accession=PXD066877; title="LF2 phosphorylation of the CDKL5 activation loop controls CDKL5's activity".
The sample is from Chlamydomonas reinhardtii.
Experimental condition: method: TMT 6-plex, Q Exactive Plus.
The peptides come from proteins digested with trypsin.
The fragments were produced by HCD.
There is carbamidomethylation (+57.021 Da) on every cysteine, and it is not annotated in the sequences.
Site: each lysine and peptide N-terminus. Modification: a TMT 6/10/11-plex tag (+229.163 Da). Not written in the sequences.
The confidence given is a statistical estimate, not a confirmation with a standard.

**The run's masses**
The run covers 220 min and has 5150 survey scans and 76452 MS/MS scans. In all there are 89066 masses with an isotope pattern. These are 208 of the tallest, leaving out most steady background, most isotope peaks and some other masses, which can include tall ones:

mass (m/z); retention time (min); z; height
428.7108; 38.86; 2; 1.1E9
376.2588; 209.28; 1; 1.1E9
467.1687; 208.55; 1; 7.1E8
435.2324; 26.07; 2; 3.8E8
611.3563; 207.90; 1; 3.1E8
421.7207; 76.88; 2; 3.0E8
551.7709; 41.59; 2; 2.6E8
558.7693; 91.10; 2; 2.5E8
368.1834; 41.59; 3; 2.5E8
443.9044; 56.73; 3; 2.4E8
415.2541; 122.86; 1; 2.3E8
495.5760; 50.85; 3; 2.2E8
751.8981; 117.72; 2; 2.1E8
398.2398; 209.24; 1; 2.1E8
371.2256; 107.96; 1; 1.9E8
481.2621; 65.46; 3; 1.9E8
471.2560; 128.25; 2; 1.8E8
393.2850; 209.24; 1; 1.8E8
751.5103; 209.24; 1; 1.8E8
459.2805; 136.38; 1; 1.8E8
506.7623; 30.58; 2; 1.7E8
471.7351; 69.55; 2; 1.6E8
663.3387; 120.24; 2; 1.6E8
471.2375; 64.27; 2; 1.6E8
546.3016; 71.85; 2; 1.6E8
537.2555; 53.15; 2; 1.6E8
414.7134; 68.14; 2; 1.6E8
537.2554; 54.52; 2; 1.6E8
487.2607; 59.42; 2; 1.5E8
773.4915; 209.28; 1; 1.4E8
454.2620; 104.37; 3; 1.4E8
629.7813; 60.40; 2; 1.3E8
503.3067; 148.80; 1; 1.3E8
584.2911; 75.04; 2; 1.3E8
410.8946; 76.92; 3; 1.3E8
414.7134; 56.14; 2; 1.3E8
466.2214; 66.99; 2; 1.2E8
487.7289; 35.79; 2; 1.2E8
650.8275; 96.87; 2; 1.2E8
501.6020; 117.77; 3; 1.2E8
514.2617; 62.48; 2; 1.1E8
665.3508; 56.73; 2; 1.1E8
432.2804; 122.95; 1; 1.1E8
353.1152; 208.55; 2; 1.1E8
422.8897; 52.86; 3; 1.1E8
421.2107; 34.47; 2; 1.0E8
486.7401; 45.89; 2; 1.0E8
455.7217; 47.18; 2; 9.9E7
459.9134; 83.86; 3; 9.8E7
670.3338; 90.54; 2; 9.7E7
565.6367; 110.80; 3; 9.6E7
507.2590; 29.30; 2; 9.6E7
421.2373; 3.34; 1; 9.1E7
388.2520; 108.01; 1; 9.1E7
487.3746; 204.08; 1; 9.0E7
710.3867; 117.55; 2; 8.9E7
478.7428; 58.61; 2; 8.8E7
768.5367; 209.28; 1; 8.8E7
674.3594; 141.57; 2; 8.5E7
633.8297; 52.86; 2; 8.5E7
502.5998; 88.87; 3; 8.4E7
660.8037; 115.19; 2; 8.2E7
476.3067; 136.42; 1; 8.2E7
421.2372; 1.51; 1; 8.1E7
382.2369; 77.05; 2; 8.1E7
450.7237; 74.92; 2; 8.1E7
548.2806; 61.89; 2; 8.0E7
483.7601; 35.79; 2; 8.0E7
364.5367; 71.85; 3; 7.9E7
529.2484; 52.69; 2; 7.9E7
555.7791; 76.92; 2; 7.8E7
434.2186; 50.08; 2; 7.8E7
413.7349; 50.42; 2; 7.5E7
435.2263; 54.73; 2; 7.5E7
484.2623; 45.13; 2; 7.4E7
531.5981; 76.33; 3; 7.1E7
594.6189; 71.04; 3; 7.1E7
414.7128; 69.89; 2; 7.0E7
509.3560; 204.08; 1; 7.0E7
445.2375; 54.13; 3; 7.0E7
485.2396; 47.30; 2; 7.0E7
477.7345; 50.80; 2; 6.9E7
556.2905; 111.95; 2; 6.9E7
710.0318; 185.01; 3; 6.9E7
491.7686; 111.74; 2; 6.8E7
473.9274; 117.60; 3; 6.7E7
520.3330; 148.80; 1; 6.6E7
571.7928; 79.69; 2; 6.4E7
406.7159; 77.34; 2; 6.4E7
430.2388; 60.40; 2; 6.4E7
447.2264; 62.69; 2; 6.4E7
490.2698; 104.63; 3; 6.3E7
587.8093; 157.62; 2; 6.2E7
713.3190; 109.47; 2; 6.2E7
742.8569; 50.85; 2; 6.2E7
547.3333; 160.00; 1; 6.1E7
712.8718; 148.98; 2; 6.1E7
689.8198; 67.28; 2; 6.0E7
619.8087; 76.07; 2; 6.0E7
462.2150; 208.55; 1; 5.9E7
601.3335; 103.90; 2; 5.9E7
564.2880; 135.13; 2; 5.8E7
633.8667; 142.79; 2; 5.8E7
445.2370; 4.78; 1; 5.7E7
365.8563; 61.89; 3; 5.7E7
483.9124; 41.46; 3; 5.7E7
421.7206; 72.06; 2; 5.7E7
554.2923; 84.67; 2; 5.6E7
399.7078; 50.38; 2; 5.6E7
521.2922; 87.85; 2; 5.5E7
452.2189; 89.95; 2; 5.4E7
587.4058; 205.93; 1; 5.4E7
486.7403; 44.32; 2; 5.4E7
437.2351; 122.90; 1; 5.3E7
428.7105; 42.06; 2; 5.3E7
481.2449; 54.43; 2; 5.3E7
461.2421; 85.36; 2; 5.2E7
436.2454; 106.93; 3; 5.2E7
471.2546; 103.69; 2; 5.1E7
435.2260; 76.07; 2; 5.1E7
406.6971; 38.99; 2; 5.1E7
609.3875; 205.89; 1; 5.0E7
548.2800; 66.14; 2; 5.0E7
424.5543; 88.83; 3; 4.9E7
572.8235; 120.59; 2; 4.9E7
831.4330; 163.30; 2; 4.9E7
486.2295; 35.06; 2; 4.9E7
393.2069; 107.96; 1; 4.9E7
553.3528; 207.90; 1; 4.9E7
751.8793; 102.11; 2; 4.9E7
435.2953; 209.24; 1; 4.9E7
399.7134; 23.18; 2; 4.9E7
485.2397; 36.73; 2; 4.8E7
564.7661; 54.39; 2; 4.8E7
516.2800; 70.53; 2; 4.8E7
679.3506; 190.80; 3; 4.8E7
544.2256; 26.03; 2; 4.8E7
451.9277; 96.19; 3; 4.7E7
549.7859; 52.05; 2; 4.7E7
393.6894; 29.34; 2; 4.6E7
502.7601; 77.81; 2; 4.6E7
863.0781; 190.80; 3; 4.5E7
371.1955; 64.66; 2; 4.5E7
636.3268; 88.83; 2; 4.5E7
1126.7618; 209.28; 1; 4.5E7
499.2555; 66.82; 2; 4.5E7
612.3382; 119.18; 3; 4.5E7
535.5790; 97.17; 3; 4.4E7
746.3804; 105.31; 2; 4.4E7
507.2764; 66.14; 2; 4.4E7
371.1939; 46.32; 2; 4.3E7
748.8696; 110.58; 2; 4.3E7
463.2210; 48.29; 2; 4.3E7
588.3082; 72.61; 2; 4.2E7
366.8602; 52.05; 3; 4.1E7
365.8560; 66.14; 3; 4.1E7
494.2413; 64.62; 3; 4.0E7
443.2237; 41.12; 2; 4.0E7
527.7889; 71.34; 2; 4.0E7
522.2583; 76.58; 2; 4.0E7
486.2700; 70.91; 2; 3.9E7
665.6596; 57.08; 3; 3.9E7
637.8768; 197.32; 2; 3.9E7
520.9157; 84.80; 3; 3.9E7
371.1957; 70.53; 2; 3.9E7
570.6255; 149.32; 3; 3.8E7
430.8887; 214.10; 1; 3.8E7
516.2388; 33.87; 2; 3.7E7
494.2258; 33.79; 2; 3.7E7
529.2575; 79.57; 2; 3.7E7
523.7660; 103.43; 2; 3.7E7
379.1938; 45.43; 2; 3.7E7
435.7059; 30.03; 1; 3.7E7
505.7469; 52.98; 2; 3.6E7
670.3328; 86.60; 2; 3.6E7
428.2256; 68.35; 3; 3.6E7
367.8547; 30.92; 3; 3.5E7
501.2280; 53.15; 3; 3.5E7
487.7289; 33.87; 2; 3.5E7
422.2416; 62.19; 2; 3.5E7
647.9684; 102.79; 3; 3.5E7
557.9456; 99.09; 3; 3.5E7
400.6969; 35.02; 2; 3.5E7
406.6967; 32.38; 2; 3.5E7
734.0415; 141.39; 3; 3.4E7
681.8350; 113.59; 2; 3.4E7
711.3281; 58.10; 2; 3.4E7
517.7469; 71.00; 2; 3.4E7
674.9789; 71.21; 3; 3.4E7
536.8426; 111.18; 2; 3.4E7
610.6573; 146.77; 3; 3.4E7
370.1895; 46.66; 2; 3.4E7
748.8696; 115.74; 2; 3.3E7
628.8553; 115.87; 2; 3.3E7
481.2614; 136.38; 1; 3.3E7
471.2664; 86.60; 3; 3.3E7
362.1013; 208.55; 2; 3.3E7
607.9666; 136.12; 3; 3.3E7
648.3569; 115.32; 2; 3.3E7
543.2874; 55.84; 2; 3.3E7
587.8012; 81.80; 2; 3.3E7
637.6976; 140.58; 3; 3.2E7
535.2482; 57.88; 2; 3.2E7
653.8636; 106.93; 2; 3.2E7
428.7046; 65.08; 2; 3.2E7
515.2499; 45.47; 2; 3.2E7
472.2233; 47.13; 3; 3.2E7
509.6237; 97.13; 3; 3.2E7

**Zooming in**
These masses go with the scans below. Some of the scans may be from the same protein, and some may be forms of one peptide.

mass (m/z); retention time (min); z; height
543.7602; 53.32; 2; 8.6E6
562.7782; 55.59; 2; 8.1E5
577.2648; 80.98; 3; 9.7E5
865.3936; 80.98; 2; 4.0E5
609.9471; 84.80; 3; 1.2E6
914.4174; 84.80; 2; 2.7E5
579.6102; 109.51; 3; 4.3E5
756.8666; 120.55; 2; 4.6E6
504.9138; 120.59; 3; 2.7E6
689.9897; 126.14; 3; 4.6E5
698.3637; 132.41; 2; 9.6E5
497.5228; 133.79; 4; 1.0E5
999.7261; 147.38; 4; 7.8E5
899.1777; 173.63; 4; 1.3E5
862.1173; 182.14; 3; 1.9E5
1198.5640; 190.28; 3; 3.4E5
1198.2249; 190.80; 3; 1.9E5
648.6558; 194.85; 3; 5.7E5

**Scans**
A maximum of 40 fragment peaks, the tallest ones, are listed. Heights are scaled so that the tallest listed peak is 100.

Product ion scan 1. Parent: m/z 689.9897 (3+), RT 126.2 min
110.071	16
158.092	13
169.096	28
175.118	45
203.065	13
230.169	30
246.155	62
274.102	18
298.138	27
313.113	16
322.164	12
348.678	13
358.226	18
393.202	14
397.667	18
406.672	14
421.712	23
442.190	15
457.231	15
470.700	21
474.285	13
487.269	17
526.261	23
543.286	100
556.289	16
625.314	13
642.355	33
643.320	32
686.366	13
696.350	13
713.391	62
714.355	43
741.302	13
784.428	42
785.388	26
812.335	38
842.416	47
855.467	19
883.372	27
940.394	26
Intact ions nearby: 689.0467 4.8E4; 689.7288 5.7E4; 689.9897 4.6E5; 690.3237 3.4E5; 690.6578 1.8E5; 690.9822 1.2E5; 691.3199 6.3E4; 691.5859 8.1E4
Peaks accounted for: 175.118 (y1) | 246.155 (y2) | 543.286 (y5) | 642.355 (y6) | 713.391 (y7) | 784.428 (y8) | 855.467 (y9) | 358.226 (b1) | 487.269 (b2) | 741.302 (b4) | 812.335 (b5) | 883.372 (b6) | 940.394 (b7) | 158.092 (y1-NH3) | 526.261 (y5-NH3) | 556.289 (b3-H3PO4) | 643.320 (b4-H3PO4) | 714.355 (b5-H3PO4) | 785.388 (b6-H3PO4) | 842.416 (b7-H3PO4) | 169.096 (internal PA) | 203.065 (internal SD) | 274.102 (internal ASD) | 298.138 (internal PAE) | 230.169 (cleaved tag)
Peptide candidates:
1) QES(ph)SAAGASDAAAVPAEAR (highly likely)

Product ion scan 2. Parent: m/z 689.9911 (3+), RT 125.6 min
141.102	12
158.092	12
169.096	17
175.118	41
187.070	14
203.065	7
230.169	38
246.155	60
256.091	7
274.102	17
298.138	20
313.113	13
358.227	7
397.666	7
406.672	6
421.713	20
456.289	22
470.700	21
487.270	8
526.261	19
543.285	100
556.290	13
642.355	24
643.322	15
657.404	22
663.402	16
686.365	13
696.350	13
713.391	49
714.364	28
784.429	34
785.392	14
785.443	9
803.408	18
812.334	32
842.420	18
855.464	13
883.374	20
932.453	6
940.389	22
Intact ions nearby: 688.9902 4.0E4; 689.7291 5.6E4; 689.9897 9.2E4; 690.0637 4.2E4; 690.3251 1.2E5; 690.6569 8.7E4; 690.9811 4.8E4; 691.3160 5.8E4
Same precursor as scan 1. The peaks in common include scan 1's b7, y1, y2, y5, y6, y7, y8 and y9.
Peaks accounted for: 175.118 (y1) | 246.155 (y2) | 543.285 (y5) | 642.355 (y6) | 713.391 (y7) | 784.429 (y8) | 855.464 (y9) | 358.227 (b1) | 487.270 (b2) | 812.334 (b5) | 883.374 (b6) | 940.389 (b7) | 158.092 (y1-NH3) | 526.261 (y5-NH3) | 556.290 (b3-H3PO4) | 643.322 (b4-H3PO4) | 714.364 (b5-H3PO4) | 785.392 (b6-H3PO4) | 842.420 (b7-H3PO4) | 141.102 (internal PA-CO) | 169.096 (internal PA) | 187.070 (internal DA) | 203.065 (internal SD) | 256.091 (internal ASD-H2O) | 274.102 (internal ASD) | 298.138 (internal PAE) | 230.169 (cleaved tag)
Peptide candidates:
1) QES(ph)SAAGASDAAAVPAEAR (highly likely)
2) QESS(ph)AAGASDAAAVPAEAR (less likely)
Same sequence; the site is what is uncertain.

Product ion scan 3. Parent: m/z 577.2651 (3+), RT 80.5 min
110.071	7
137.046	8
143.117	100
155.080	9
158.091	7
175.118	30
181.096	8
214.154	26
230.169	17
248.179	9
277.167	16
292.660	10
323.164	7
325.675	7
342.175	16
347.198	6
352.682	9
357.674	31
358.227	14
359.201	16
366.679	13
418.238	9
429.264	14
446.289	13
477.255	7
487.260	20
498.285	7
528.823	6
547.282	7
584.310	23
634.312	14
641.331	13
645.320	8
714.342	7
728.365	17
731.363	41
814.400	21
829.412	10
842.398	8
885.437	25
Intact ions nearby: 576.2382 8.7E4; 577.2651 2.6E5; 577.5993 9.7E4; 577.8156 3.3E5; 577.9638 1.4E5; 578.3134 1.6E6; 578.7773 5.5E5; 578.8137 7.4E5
Peaks accounted for: 175.118 (y1) | 359.201 (y3) | 487.260 (y5) | 584.310 (y6) | 292.660 (y6 2+) | 641.331 (y7) | 728.365 (y8) | 829.412 (y9) | 358.227 (b1) | 429.264 (b2) | 158.091 (y1-NH3) | 342.175 (y3-NH3) | 498.285 (b3-H3PO4) | 645.320 (b4-H3PO4) | 230.169 (cleaved tag)
Peptide candidates:
1) QAS(ph)M(ox)SATSGPGAPSR (highly likely)
2) QASM(ox)S(ph)ATSGPGAPSR (less likely)
Same sequence; the site is what is uncertain.

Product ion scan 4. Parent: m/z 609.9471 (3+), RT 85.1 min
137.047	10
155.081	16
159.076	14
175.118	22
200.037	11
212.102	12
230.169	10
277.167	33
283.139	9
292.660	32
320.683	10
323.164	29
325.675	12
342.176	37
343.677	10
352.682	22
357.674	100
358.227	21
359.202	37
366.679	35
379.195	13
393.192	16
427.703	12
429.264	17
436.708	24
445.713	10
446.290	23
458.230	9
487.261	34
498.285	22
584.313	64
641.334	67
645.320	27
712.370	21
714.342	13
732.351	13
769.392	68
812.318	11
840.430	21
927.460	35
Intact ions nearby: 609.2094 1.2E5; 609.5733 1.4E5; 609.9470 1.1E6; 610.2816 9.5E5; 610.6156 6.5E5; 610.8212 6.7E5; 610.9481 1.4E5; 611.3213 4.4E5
Peaks accounted for: 175.118 (y1) | 359.202 (y3) | 487.261 (y5) | 584.313 (y6) | 292.660 (y6 2+) | 641.334 (y7) | 712.370 (y8) | 769.392 (y9) | 840.430 (y10) | 927.460 (y11) | 358.227 (b1) | 429.264 (b2) | 342.176 (y3-NH3) | 498.285 (b3-H3PO4) | 645.320 (b4-H3PO4) | 732.351 (b5-H3PO4) | 812.318 (b5-H2O) | 155.081 (internal GP) | 159.076 (internal SA) | 212.102 (internal GPG) | 283.139 (internal GAGP) | 230.169 (cleaved tag)
Peptide candidates:
1) QAS(ph)M(ox)SASAGAGPGAPSR (almost certain)

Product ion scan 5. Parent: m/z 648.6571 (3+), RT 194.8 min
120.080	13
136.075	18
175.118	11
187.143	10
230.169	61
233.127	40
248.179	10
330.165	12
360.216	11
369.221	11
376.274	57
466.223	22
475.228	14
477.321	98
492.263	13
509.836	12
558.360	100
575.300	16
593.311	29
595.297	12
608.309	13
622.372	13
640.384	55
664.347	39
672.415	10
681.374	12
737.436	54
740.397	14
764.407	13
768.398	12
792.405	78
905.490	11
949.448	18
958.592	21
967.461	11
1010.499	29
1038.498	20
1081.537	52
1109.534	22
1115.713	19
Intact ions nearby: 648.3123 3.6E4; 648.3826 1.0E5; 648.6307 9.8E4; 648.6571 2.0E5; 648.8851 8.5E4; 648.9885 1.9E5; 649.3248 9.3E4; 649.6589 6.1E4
Peaks accounted for: no ion series assigned
Peptide candidates: unknown

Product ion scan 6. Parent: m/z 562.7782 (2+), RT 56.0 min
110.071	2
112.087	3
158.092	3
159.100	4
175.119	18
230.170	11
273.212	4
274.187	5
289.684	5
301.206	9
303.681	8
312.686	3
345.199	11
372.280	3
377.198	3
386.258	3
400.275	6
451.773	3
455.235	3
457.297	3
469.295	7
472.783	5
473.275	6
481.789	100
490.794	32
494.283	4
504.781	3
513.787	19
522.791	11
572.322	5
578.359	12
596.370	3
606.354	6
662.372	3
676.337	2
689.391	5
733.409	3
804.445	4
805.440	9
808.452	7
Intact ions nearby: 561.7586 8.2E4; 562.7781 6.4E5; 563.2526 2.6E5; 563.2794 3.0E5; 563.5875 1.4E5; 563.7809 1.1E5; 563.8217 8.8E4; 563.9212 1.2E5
Peaks accounted for: 175.119 (y1) | 274.187 (y2) | 301.206 (b1) | 400.275 (b2) | 158.092 (y1-NH3) | 494.283 (y4-CH4SO) | 469.295 (b3-H3PO4) | 606.354 (b4-H3PO4) | 303.681 (b4-H3PO4 2+) | 377.198 (b5-H3PO4 2+) | 273.212 (a1) | 372.280 (a2) | 513.787 (precursor-H3PO4 2+) | 110.071 (immonium H) | 112.087 (immonium R-NH3) | 230.170 (cleaved tag)
Peptide candidates:
1) AVS(ph)HM(ox)VR (highly likely)

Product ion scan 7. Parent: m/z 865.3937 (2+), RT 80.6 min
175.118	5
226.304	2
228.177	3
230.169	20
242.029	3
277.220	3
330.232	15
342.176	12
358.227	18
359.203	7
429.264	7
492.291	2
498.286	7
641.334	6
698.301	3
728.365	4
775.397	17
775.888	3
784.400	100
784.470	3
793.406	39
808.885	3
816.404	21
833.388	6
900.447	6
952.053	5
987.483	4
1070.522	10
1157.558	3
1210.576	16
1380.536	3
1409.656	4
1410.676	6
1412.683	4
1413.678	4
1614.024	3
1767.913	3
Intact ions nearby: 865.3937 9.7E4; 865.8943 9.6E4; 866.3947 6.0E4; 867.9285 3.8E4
The same neutral mass as scan 3, at another charge and at about the same time. The peaks in common include that scan's b1, b2, y1, y3, y7 and y8.
Peaks accounted for: 175.118 (y1) | 359.203 (y3) | 641.334 (y7) | 728.365 (y8) | 900.447 (y10) | 987.483 (y11) | 358.227 (b1) | 429.264 (b2) | 342.176 (y3-NH3) | 1070.522 (y12-CH4SO) | 498.286 (b3-H3PO4) | 330.232 (a1) | 816.404 (precursor-H3PO4 2+) | 833.388 (precursor-CH4SO 2+) | 230.169 (cleaved tag)
Peptide candidates:
1) QAS(ph)M(ox)SATSGPGAPSR (almost certain)

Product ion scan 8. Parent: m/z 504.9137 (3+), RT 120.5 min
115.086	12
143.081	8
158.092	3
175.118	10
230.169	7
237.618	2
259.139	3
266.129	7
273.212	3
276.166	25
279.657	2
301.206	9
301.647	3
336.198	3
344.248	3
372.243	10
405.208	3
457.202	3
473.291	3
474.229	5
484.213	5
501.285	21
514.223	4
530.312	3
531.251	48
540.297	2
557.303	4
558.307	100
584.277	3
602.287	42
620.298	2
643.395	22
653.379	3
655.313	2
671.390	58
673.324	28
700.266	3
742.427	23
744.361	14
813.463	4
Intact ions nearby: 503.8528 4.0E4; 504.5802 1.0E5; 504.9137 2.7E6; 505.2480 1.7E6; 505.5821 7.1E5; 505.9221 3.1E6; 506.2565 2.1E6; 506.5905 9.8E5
Peaks accounted for: 175.118 (y1) | 276.166 (y2) | 405.208 (y3) | 700.266 (y6) | 301.206 (b1) | 372.243 (b2) | 501.285 (b3) | 558.307 (b4) | 671.390 (b5) | 742.427 (b6) | 813.463 (b7) | 158.092 (y1-NH3) | 259.139 (y2-NH3) | 474.229 (y4-H3PO4) | 237.618 (y4-H3PO4 2+) | 531.251 (y5-H3PO4) | 266.129 (y5-H3PO4 2+) | 602.287 (y6-H3PO4) | 301.647 (y6-H3PO4 2+) | 673.324 (y7-H3PO4) | 744.361 (y8-H3PO4) | 540.297 (b4-H2O) | 653.379 (b5-H2O) | 273.212 (a1) | 344.248 (a2) | 473.291 (a3) | 530.312 (a4) | 643.395 (a5) | 115.086 (internal AA-CO) | 143.081 (internal AA) | 230.169 (cleaved tag)
Peptide candidates:
1) AAEGLAAAGS(ph)ETR (almost certain)

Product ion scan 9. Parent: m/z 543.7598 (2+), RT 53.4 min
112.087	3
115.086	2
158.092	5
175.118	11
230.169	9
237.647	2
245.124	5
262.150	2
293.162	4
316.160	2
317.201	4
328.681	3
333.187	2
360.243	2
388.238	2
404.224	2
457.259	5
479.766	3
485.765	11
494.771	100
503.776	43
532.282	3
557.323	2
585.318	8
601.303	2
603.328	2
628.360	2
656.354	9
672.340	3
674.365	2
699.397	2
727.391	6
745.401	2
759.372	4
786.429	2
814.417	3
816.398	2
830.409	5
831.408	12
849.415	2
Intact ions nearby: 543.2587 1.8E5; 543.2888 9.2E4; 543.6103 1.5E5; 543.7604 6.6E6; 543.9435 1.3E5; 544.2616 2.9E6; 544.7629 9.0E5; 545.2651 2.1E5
Peaks accounted for: 175.118 (y1) | 262.150 (y2) | 333.187 (y3) | 404.224 (y4) | 532.282 (y5) | 317.201 (b1) | 388.238 (b2) | 158.092 (y1-NH3) | 245.124 (y2-NH3) | 316.160 (y3-NH3) | 601.303 (y6-H3PO4) | 672.340 (y7-H3PO4) | 457.259 (b3-H3PO4) | 585.318 (b4-H3PO4) | 656.354 (b5-H3PO4) | 727.391 (b6-H3PO4) | 814.417 (b7-H3PO4) | 360.243 (a2) | 494.771 (precursor-H3PO4 2+) | 112.087 (immonium R-NH3) | 230.169 (cleaved tag)
Peptide candidates:
1) SAS(ph)QAASR (almost certain)

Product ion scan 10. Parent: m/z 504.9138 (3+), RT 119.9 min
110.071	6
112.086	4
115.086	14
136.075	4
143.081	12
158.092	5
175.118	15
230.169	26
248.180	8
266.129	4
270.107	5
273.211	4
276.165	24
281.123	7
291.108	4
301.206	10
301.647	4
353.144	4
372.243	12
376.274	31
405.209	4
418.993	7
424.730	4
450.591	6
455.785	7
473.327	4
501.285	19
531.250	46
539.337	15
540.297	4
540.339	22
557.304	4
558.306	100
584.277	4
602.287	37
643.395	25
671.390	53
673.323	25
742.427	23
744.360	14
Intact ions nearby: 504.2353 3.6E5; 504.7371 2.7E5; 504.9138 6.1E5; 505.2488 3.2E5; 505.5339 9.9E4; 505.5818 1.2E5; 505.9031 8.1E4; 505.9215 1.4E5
Same precursor as scan 8. Recurring here: scan 8's b2, b3, b4, b5, b6, y1, y2 and y3.
Peaks accounted for: 175.118 (y1) | 276.165 (y2) | 405.209 (y3) | 301.206 (b1) | 372.243 (b2) | 501.285 (b3) | 558.306 (b4) | 671.390 (b5) | 742.427 (b6) | 158.092 (y1-NH3) | 531.250 (y5-H3PO4) | 266.129 (y5-H3PO4 2+) | 602.287 (y6-H3PO4) | 301.647 (y6-H3PO4 2+) | 673.323 (y7-H3PO4) | 744.360 (y8-H3PO4) | 540.297 (b4-H2O) | 273.211 (a1) | 643.395 (a5) | 115.086 (internal AA-CO) | 143.081 (internal AA) | 112.086 (immonium R-NH3) | 230.169 (cleaved tag)
Peptide candidates:
1) AAEGLAAAGS(ph)ETR (almost certain)

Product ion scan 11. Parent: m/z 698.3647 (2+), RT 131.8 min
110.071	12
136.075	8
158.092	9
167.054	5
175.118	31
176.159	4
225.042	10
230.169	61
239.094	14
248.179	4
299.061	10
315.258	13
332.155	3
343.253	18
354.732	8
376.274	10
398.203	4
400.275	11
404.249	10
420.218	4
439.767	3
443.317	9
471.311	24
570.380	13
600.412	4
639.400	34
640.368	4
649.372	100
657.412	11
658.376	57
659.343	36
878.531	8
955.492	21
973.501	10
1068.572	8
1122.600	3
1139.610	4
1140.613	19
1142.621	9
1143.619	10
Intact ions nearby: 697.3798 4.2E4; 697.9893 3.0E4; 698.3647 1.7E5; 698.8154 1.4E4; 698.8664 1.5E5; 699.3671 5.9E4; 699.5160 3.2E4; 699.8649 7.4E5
Peaks accounted for: 175.118 (y1) | 420.218 (y4) | 659.343 (y7) | 343.253 (b1) | 400.275 (b2) | 471.311 (b3) | 570.380 (b4) | 158.092 (y1-NH3) | 332.155 (y3-NH3) | 955.492 (y11-H3PO4) | 639.400 (b5-H3PO4) | 878.531 (b8-H3PO4) | 315.258 (a1) | 443.317 (a3) | 649.372 (precursor-H3PO4 2+) | 398.203 (internal PAAAS) | 230.169 (cleaved tag)
Peptide candidates:
1) LGAVS(ph)PAAASSR (almost certain)

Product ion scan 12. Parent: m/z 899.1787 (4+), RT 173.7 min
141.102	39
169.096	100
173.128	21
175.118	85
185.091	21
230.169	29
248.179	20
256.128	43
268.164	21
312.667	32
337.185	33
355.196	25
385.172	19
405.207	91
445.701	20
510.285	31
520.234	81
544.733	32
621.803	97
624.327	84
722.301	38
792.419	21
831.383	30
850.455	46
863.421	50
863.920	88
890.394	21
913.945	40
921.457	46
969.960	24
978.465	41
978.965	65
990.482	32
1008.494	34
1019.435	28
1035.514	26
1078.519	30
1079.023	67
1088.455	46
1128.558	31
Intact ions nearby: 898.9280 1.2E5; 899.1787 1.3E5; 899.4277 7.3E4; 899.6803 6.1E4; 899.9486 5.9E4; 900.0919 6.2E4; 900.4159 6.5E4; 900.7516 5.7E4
Peaks accounted for: 175.118 (y1) | 405.207 (y3) | 520.234 (y4) | 831.383 (y7) | 621.803 (y11 2+) | 863.421 (y16 2+) | 913.945 (y17 2+) | 978.465 (y18 2+) | 1078.519 (y20 2+) | 969.960 (y18-NH3 2+) | 722.301 (b4-CH4SO) | 890.394 (b6-CH4SO) | 1019.435 (b7-CH4SO) | 256.128 (internal SPA) | 268.164 (internal PAV) | 355.196 (internal SPAV) | 385.172 (internal PAES) | 230.169 (cleaved tag) | 863.920 (y16 2+ iso1) | 978.965 (y18 2+ iso1) | 1079.023 (y20 2+ iso1)
Peptide candidates:
1) M(ox)QS(ph)NPAESPAVSIETPASLDSAPRPVDDTER as its M+1 isotope (about even)
2) M(ox)QSNPAES(ph)PAVSIETPASLDSAPRPVDDTER as its M+1 isotope (less likely)
Same sequence; the site is what is uncertain.

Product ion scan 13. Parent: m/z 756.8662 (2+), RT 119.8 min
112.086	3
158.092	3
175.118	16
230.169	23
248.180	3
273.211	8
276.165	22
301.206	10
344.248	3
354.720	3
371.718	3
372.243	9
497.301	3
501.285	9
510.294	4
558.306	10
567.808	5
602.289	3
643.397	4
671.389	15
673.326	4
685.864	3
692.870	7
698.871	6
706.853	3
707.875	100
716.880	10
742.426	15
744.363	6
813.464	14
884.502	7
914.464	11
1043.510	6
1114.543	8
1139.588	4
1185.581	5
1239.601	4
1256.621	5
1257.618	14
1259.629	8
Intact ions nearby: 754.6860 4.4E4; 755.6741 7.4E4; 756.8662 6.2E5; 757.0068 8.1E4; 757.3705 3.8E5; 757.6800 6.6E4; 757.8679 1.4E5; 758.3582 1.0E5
Same neutral mass as scan 8, in a different charge state. Recurring here: scan 8's b2, b3, b4, b5, b6, b7, y1 and y2.
Peaks accounted for: 175.118 (y1) | 276.165 (y2) | 301.206 (b1) | 372.243 (b2) | 501.285 (b3) | 558.306 (b4) | 671.389 (b5) | 742.426 (b6) | 813.464 (b7) | 884.502 (b8) | 158.092 (y1-NH3) | 602.289 (y6-H3PO4) | 673.326 (y7-H3PO4) | 744.363 (y8-H3PO4) | 914.464 (y10-H3PO4) | 1043.510 (y11-H3PO4) | 1114.543 (y12-H3PO4) | 1139.588 (b11-H3PO4) | 273.211 (a1) | 344.248 (a2) | 643.397 (a5) | 707.875 (precursor-H3PO4 2+) | 112.086 (immonium R-NH3) | 230.169 (cleaved tag)
Peptide candidates:
1) AAEGLAAAGS(ph)ETR (highly likely)

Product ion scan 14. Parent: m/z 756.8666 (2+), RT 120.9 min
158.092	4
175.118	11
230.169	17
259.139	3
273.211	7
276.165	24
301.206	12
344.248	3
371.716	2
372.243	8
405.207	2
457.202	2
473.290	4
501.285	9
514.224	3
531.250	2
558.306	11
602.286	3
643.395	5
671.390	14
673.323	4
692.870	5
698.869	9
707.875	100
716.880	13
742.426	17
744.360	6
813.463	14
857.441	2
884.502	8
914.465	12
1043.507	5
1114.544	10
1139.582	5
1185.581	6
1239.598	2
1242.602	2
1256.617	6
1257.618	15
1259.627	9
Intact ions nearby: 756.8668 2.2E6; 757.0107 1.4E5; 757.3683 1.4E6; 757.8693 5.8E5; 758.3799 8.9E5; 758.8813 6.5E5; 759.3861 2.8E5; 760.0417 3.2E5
The same neutral mass as scan 8, in a different charge state and at about the same time. Shared peaks include scan 8's b3, b4, b5, b6, b7, y1, y2 and y3.
Peaks accounted for: 175.118 (y1) | 276.165 (y2) | 405.207 (y3) | 301.206 (b1) | 372.243 (b2) | 501.285 (b3) | 558.306 (b4) | 671.390 (b5) | 742.426 (b6) | 813.463 (b7) | 884.502 (b8) | 158.092 (y1-NH3) | 259.139 (y2-NH3) | 531.250 (y5-H3PO4) | 602.286 (y6-H3PO4) | 673.323 (y7-H3PO4) | 744.360 (y8-H3PO4) | 857.441 (y9-H3PO4) | 914.465 (y10-H3PO4) | 1043.507 (y11-H3PO4) | 1114.544 (y12-H3PO4) | 1139.582 (b11-H3PO4) | 273.211 (a1) | 344.248 (a2) | 473.290 (a3) | 643.395 (a5) | 707.875 (precursor-H3PO4 2+) | 230.169 (cleaved tag)
Peptide candidates:
1) AAEGLAAAGS(ph)ETR (almost certain)

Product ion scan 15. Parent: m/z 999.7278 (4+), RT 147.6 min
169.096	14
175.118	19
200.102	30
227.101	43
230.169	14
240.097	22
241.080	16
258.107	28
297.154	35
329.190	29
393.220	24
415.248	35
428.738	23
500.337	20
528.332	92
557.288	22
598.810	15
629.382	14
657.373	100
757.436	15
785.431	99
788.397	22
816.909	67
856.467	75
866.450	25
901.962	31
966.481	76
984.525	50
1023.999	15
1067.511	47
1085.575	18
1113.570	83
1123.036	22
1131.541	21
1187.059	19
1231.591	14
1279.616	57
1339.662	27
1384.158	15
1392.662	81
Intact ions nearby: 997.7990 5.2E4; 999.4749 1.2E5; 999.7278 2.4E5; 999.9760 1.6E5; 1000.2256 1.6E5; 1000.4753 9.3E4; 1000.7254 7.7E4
Peaks accounted for: 175.118 (y1) | 415.248 (b3) | 528.332 (b4) | 657.373 (b5) | 785.431 (b6) | 856.467 (b7) | 984.525 (b8) | 1113.570 (b9) | 1339.662 (b11) | 598.810 (y12-H3PO4 2+) | 788.397 (y17-H3PO4 2+) | 816.909 (y18-H3PO4 2+) | 866.450 (y19-H3PO4 2+) | 901.962 (y20-H3PO4 2+) | 966.481 (y21-H3PO4 2+) | 1023.999 (y22-H3PO4 2+) | 1067.511 (y23-H3PO4 2+) | 1131.541 (y24-H3PO4 2+) | 1279.616 (y27-H3PO4 2+) | 1392.662 (y29-H3PO4 2+) | 500.337 (a4) | 629.382 (a5) | 757.436 (a6) | 1085.575 (a9) | 169.096 (internal PA) | 200.102 (internal QA) | 227.101 (internal EP) | 240.097 (internal EQ-H2O) | 258.107 (internal EQ) | 297.154 (internal PAQ) | 230.169 (cleaved tag)
Peptide candidates:
1) AGGLEQAQEPEPAQQSDEAVGPGGPAPPSRSASQAAS(ph)R as its M+1 isotope (less likely)
2) AGGLEQAQEPEPAQQSDEAVGPGGPAPPSRSAS(ph)QAASR as its M+1 isotope (less likely)
3) AGGLEQAQEPEPAQQSDEAVGPGGPAPPSRS(ph)ASQAASR as its M+1 isotope (less likely)
4) AGGLEQAQEPEPAQQSDEAVGPGGPAPPS(ph)RSASQAASR as its M+1 isotope (less likely)
Same sequence; the site is what is uncertain.

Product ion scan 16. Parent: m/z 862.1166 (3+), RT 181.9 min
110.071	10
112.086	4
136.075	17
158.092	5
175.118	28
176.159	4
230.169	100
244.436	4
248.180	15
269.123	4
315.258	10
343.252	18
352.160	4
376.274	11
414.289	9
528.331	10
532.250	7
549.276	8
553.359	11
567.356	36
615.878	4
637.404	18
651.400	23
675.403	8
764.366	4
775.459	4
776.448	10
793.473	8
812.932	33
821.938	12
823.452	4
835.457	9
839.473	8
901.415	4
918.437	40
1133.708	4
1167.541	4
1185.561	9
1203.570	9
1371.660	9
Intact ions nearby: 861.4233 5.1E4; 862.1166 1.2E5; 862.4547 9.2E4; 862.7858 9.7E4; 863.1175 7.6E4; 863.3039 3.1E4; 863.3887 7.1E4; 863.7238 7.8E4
Peaks accounted for: 175.118 (y1) | 549.276 (y4) | 764.366 (y7) | 918.437 (y9) | 343.252 (b1) | 414.289 (b2) | 528.331 (b3) | 675.403 (b4) | 776.448 (b5) | 1133.708 (b6) | 567.356 (b6 2+) | 615.878 (b7 2+) | 651.400 (b8 2+) | 158.092 (y1-NH3) | 532.250 (y4-NH3) | 901.415 (y9-NH3) | 1185.561 (y12-H3PO4) | 315.258 (a1) | 269.123 (internal PGGG) | 112.086 (immonium R-NH3) | 136.075 (immonium Y) | 230.169 (cleaved tag)
Peptide candidates:
1) LANFTKPAPST(ph)PGGGTPYNR (highly likely)
2) LANFTKPAPS(ph)TPGGGTPYNR (less likely)
Same sequence; the site is what is uncertain.

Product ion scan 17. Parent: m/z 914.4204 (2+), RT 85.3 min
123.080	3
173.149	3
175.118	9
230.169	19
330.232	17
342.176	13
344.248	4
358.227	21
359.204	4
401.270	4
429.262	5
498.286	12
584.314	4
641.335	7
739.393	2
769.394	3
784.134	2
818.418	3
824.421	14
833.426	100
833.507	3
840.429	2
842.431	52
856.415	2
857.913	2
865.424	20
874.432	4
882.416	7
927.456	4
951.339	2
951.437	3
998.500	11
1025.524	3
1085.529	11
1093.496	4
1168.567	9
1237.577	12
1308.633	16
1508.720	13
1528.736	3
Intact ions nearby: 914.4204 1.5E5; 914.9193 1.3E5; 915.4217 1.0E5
Same neutral mass as scan 4, at another charge and at about the same time. Shared peaks include scan 4's b2, y1, y3, y6, y7, y9, y10 and y11.
Peaks accounted for: 175.118 (y1) | 359.204 (y3) | 584.314 (y6) | 641.335 (y7) | 769.394 (y9) | 840.429 (y10) | 927.456 (y11) | 998.500 (y12) | 1085.529 (y13) | 358.227 (b1) | 429.262 (b2) | 342.176 (y3-NH3) | 1168.567 (y14-CH4SO) | 498.286 (b3-H3PO4) | 330.232 (a1) | 401.270 (a2) | 865.424 (precursor-H3PO4 2+) | 882.416 (precursor-CH4SO 2+) | 230.169 (cleaved tag)
Peptide candidates:
1) QAS(ph)M(ox)SASAGAGPGAPSR (almost certain)

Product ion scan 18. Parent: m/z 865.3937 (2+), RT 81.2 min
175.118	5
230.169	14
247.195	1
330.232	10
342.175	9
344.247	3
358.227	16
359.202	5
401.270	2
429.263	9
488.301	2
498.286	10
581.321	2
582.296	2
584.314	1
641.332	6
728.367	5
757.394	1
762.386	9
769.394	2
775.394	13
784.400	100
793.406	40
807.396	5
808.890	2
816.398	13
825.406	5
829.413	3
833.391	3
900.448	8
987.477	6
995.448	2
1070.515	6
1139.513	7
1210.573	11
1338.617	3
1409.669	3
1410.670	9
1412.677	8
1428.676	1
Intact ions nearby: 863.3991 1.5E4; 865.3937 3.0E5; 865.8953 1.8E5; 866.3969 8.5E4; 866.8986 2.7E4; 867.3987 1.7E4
The same precursor as scan 7. The peaks in common include scan 7's b1, b2, y1, y3, y7, y8, y10 and y11.
Peaks accounted for: 175.118 (y1) | 359.202 (y3) | 584.314 (y6) | 641.332 (y7) | 728.367 (y8) | 829.413 (y9) | 900.448 (y10) | 987.477 (y11) | 358.227 (b1) | 429.263 (b2) | 342.175 (y3-NH3) | 1070.515 (y12-CH4SO) | 498.286 (b3-H3PO4) | 330.232 (a1) | 401.270 (a2) | 816.398 (precursor-H3PO4 2+) | 833.391 (precursor-CH4SO 2+) | 230.169 (cleaved tag)
Peptide candidates:
1) QAS(ph)M(ox)SATSGPGAPSR (almost certain)

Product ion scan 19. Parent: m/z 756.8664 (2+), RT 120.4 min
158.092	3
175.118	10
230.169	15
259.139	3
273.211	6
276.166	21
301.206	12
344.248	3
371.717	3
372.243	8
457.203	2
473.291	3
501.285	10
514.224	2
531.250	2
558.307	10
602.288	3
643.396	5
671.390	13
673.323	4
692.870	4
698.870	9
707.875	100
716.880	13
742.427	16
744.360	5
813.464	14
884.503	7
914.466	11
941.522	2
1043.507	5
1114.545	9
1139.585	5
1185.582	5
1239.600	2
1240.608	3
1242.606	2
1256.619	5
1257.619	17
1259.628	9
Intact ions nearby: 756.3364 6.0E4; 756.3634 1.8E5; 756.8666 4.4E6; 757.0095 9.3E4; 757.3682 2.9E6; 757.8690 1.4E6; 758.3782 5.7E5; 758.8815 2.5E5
The same precursor as scan 13. Shared peaks include that scan's b3, b4, b5, b6, b7, b8, y1 and y2.
Peaks accounted for: 175.118 (y1) | 276.166 (y2) | 301.206 (b1) | 372.243 (b2) | 501.285 (b3) | 558.307 (b4) | 671.390 (b5) | 742.427 (b6) | 813.464 (b7) | 884.503 (b8) | 941.522 (b9) | 158.092 (y1-NH3) | 259.139 (y2-NH3) | 531.250 (y5-H3PO4) | 602.288 (y6-H3PO4) | 673.323 (y7-H3PO4) | 744.360 (y8-H3PO4) | 914.466 (y10-H3PO4) | 1043.507 (y11-H3PO4) | 1114.545 (y12-H3PO4) | 1139.585 (b11-H3PO4) | 273.211 (a1) | 344.248 (a2) | 473.291 (a3) | 643.396 (a5) | 707.875 (precursor-H3PO4 2+) | 230.169 (cleaved tag)
Peptide candidates:
1) AAEGLAAAGS(ph)ETR (almost certain)

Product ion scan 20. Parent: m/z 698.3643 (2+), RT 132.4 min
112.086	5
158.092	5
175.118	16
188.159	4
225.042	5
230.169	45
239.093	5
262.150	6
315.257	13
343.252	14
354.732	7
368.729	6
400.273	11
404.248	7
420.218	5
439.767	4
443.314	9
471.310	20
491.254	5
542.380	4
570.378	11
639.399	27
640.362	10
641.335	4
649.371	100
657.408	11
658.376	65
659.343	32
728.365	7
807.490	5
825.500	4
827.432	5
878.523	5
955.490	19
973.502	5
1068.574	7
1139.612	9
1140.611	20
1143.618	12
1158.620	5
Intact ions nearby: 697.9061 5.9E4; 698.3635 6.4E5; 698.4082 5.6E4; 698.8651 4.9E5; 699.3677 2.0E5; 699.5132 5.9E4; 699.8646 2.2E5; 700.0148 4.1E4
Same precursor as scan 11. The peaks in common include that scan's b1, b2, b3, b4, y1, y4 and y7.
Peaks accounted for: 175.118 (y1) | 262.150 (y2) | 420.218 (y4) | 491.254 (y5) | 659.343 (y7) | 343.252 (b1) | 400.273 (b2) | 471.310 (b3) | 570.378 (b4) | 158.092 (y1-NH3) | 641.335 (y7-H2O) | 728.365 (y8-H3PO4) | 827.432 (y9-H3PO4) | 955.490 (y11-H3PO4) | 639.399 (b5-H3PO4) | 807.490 (b7-H3PO4) | 878.523 (b8-H3PO4) | 315.257 (a1) | 443.314 (a3) | 542.380 (a4) | 649.371 (precursor-H3PO4 2+) | 112.086 (immonium R-NH3) | 230.169 (cleaved tag)
Peptide candidates:
1) LGAVS(ph)PAAASSR (almost certain)

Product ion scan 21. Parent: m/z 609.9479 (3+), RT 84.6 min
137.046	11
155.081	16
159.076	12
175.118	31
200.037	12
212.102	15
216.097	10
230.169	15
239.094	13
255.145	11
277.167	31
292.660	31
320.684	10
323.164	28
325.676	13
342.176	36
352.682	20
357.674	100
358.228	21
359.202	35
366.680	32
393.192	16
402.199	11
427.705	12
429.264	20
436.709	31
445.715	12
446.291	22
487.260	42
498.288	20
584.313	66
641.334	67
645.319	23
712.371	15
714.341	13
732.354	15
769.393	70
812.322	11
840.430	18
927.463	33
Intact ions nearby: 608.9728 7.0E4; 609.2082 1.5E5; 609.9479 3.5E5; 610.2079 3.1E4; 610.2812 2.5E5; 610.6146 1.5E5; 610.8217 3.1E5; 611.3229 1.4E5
Same precursor as scan 4. Shared peaks include that scan's y5, y6, y6 2+, y7, y8, y9, y10 and y11.
Peaks accounted for: 175.118 (y1) | 359.202 (y3) | 487.260 (y5) | 584.313 (y6) | 292.660 (y6 2+) | 641.334 (y7) | 712.371 (y8) | 769.393 (y9) | 840.430 (y10) | 927.463 (y11) | 358.228 (b1) | 429.264 (b2) | 342.176 (y3-NH3) | 498.288 (b3-H3PO4) | 645.319 (b4-H3PO4) | 732.354 (b5-H3PO4) | 812.322 (b5-H2O) | 155.081 (internal GP) | 159.076 (internal SA) | 212.102 (internal GPG) | 216.097 (internal SAG) | 230.169 (cleaved tag)
Peptide candidates:
1) QAS(ph)M(ox)SASAGAGPGAPSR (almost certain)

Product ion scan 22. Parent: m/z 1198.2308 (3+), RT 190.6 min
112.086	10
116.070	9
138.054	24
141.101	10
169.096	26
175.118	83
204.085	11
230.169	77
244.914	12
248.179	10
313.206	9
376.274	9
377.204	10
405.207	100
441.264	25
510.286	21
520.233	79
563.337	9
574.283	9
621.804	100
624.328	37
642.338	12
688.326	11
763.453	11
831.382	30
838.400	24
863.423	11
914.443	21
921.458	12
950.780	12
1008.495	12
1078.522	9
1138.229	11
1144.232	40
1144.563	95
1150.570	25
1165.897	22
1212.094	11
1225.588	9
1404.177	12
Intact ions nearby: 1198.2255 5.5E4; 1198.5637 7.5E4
Peaks accounted for: 175.118 (y1) | 405.207 (y3) | 520.233 (y4) | 831.382 (y7) | 621.804 (y11 2+) | 863.423 (y16 2+) | 1078.522 (y20 2+) | 1212.094 (y23 2+) | 1404.177 (y27 2+) | 377.204 (b1) | 441.264 (b2-CH4SO) | 574.283 (b3-H3PO4) | 688.326 (b4-H3PO4) | 141.101 (internal PA-CO) | 169.096 (internal PA) | 112.086 (immonium R-NH3) | 230.169 (cleaved tag)
Peptide candidates:
1) M(ox)QS(ph)NPAESPAVSIETPASLDSAPRPVDDTER (more likely than not)
2) M(ox)QSNPAES(ph)PAVSIETPASLDSAPRPVDDTER (less likely)
Same sequence; the site is what is uncertain.

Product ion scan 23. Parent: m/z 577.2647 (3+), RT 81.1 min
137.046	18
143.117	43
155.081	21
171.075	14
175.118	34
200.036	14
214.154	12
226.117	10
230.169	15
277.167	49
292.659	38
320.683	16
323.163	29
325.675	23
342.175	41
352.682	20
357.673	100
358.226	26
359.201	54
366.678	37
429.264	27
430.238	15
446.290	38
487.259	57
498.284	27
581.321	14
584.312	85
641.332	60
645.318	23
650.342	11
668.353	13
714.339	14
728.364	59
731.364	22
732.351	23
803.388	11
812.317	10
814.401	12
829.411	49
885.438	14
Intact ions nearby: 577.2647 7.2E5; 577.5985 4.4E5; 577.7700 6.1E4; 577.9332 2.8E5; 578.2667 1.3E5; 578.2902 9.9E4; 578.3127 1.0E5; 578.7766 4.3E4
Same neutral mass as scan 7, at another charge and at about the same time. Shared peaks include that scan's b1, b2, y1, y3, y7 and y8.
Peaks accounted for: 175.118 (y1) | 359.201 (y3) | 430.238 (y4) | 487.259 (y5) | 584.312 (y6) | 292.659 (y6 2+) | 641.332 (y7) | 728.364 (y8) | 829.411 (y9) | 358.226 (b1) | 429.264 (b2) | 342.175 (y3-NH3) | 498.284 (b3-H3PO4) | 645.318 (b4-H3PO4) | 732.351 (b5-H3PO4) | 812.317 (b5-H2O) | 803.388 (b6-H3PO4) | 155.081 (internal GP) | 226.117 (internal PGA) | 230.169 (cleaved tag)
Peptide candidates:
1) QAS(ph)M(ox)SATSGPGAPSR (almost certain)

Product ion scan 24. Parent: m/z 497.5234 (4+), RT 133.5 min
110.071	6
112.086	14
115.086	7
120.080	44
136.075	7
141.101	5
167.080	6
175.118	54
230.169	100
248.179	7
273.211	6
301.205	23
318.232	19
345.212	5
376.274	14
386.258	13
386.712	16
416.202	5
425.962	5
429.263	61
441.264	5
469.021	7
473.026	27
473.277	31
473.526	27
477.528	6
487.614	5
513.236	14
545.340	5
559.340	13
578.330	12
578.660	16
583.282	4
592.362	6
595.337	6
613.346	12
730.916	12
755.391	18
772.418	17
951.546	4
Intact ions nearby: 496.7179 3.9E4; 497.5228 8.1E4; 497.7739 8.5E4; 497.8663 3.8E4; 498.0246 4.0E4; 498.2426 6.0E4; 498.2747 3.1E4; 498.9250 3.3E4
Peaks accounted for: 175.118 (y1) | 301.205 (b1) | 429.263 (b2) | 613.346 (b4) | 559.340 (b6 2+) | 755.391 (b9 2+) | 772.418 (y6-H3PO4) | 386.712 (y6-H3PO4 2+) | 730.916 (y10-H3PO4 2+) | 595.337 (b4-H2O) | 273.211 (a1) | 473.026 (precursor-H3PO4 4+) | 592.362 (internal SFK) | 112.086 (immonium R-NH3) | 120.080 (immonium F) | 230.169 (cleaved tag) | 473.277 (precursor-H3PO4 4+ iso1) | 473.526 (precursor-H3PO4 4+ iso2)
Peptide candidates:
1) AQPSFKPQS(ph)FRR (almost certain)

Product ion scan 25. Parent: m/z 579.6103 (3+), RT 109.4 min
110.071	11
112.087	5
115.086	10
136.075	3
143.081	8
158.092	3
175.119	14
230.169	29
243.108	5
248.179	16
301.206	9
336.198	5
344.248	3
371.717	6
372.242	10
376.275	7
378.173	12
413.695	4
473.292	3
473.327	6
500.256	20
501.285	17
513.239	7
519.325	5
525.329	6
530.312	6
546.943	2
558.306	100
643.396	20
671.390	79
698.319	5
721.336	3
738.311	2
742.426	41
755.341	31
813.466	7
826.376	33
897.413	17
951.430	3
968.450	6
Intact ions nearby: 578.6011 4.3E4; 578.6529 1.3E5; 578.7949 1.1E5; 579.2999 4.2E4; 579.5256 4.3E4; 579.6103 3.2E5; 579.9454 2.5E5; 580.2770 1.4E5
Compared with scan 10, the neutral mass is about 224.09 Da heavier. The peaks in common include that scan's b1, b2, b3, b4, b5 and b6. Shifted by that mass: that scan's y2 to 500.256 (y4 here).
Peaks accounted for: 243.108 (y2) | 500.256 (y4) | 301.206 (b1) | 372.242 (b2) | 501.285 (b3) | 558.306 (b4) | 671.390 (b5) | 742.426 (b6) | 813.466 (b7) | 698.319 (y6-H3PO4) | 755.341 (y7-H3PO4) | 378.173 (y7-H3PO4 2+) | 826.376 (y8-H3PO4) | 413.695 (y8-H3PO4 2+) | 897.413 (y9-H3PO4) | 968.450 (y10-H3PO4) | 344.248 (a2) | 473.292 (a3) | 530.312 (a4) | 643.396 (a5) | 115.086 (internal AA-CO) | 143.081 (internal AA) | 110.071 (immonium H) | 112.087 (immonium R-NH3) | 230.169 (cleaved tag)
Peptide candidates:
1) AAEGLAAAGS(ph)ETRHS (highly likely)
2) AAEGLAAAGSET(ph)RHS (less likely)
Same sequence; the site is what is uncertain.

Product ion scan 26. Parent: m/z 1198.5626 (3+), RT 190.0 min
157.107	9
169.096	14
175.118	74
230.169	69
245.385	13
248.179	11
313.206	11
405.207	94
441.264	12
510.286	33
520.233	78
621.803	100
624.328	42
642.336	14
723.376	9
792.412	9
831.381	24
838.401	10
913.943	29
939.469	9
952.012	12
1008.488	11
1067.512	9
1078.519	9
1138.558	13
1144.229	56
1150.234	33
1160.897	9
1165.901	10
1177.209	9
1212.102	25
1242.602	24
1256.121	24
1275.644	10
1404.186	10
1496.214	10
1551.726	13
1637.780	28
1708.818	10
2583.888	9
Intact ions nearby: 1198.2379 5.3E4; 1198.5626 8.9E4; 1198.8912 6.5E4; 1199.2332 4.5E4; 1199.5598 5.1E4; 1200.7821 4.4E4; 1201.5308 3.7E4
Peaks accounted for: 175.118 (y1) | 405.207 (y3) | 520.233 (y4) | 831.381 (y7) | 1242.602 (y11) | 621.803 (y11 2+) | 913.943 (y17 2+) | 1078.519 (y20 2+) | 1212.102 (y23 2+) | 1404.186 (y27 2+) | 157.107 (y1-H2O) | 1067.512 (y9-NH3) | 1708.818 (y16-NH3) | 441.264 (b2-CH4SO) | 169.096 (internal PA) | 230.169 (cleaved tag)
Peptide candidates:
1) M(ox)QS(ph)NPAESPAVSIETPASLDSAPRPVDDTER as its M+1 isotope (about even)
2) M(ox)QSNPAES(ph)PAVSIETPASLDSAPRPVDDTER as its M+1 isotope (less likely)
Same sequence; the site is what is uncertain.

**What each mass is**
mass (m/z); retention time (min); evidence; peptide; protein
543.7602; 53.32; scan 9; SAS(ph)QAASR; Uncharacterized protein (A0A2K3CUY1)
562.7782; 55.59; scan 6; AVS(ph)HM(ox)VR; Phosphodiesterase (A0A2K3E413)
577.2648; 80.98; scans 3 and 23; QAS(ph)M(ox)SATSGPGAPSR; Uncharacterized protein (A0A2K3CUY1)
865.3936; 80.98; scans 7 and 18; QAS(ph)M(ox)SATSGPGAPSR; Uncharacterized protein (A0A2K3CUY1)
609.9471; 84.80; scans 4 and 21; QAS(ph)M(ox)SASAGAGPGAPSR; Uncharacterized protein (A0A2K3CUY1)
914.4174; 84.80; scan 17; QAS(ph)M(ox)SASAGAGPGAPSR; Uncharacterized protein (A0A2K3CUY1)
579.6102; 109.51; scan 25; AAEGLAAAGS(ph)ETRHS (site uncertain); Phosphodiesterase (A0A2K3E413)
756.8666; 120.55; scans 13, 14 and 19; AAEGLAAAGS(ph)ETR; Phosphodiesterase (A0A2K3E413)
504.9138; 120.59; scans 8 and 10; AAEGLAAAGS(ph)ETR; Phosphodiesterase (A0A2K3E413)
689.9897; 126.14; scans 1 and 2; QES(ph)SAAGASDAAAVPAEAR; Uncharacterized protein (A0A2K3CUY1)
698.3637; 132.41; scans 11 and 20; LGAVS(ph)PAAASSR; Phosphodiesterase (A0A2K3E413)
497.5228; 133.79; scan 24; AQPSFKPQS(ph)FRR; Phosphodiesterase (A0A2K3E413)
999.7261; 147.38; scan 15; AGGLEQAQEPEPAQQSDEAVGPGGPAPPSRSASQAAS(ph)R as its M+1 isotope (site uncertain); Uncharacterized protein (A0A2K3CUY1)
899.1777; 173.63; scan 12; M(ox)QS(ph)NPAESPAVSIETPASLDSAPRPVDDTER as its M+1 isotope (site uncertain); Phosphodiesterase (A0A2K3E413)
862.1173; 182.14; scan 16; LANFTKPAPST(ph)PGGGTPYNR (site uncertain); Phosphodiesterase (A0A2K3E413)
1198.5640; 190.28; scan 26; M(ox)QS(ph)NPAESPAVSIETPASLDSAPRPVDDTER as its M+1 isotope (site uncertain); Phosphodiesterase (A0A2K3E413)
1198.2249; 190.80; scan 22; M(ox)QS(ph)NPAESPAVSIETPASLDSAPRPVDDTER (site uncertain); Phosphodiesterase (A0A2K3E413)
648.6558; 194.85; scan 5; unknown; -

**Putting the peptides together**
- Scans 1, 2, 3, 4, 7, 9, 15, 17, 18, 21 and 23: 5 peptides of Uncharacterized protein (CHLRE_16g682850v5, A0A2K3CUY1). These scans cover residues 622-659, 666-680 and 697-732 of its 864 residues.
- Scans 6, 8, 10, 11, 12, 13, 14, 16, 19, 20, 22, 24, 25 and 26: 7 peptides of Phosphodiesterase (CHLRE_02g143350v5, A0A2K3E413). These scans cover residues 7-18, 600-606, 1047-1097, 1199-1213 and 1215-1226 of its 1235 residues.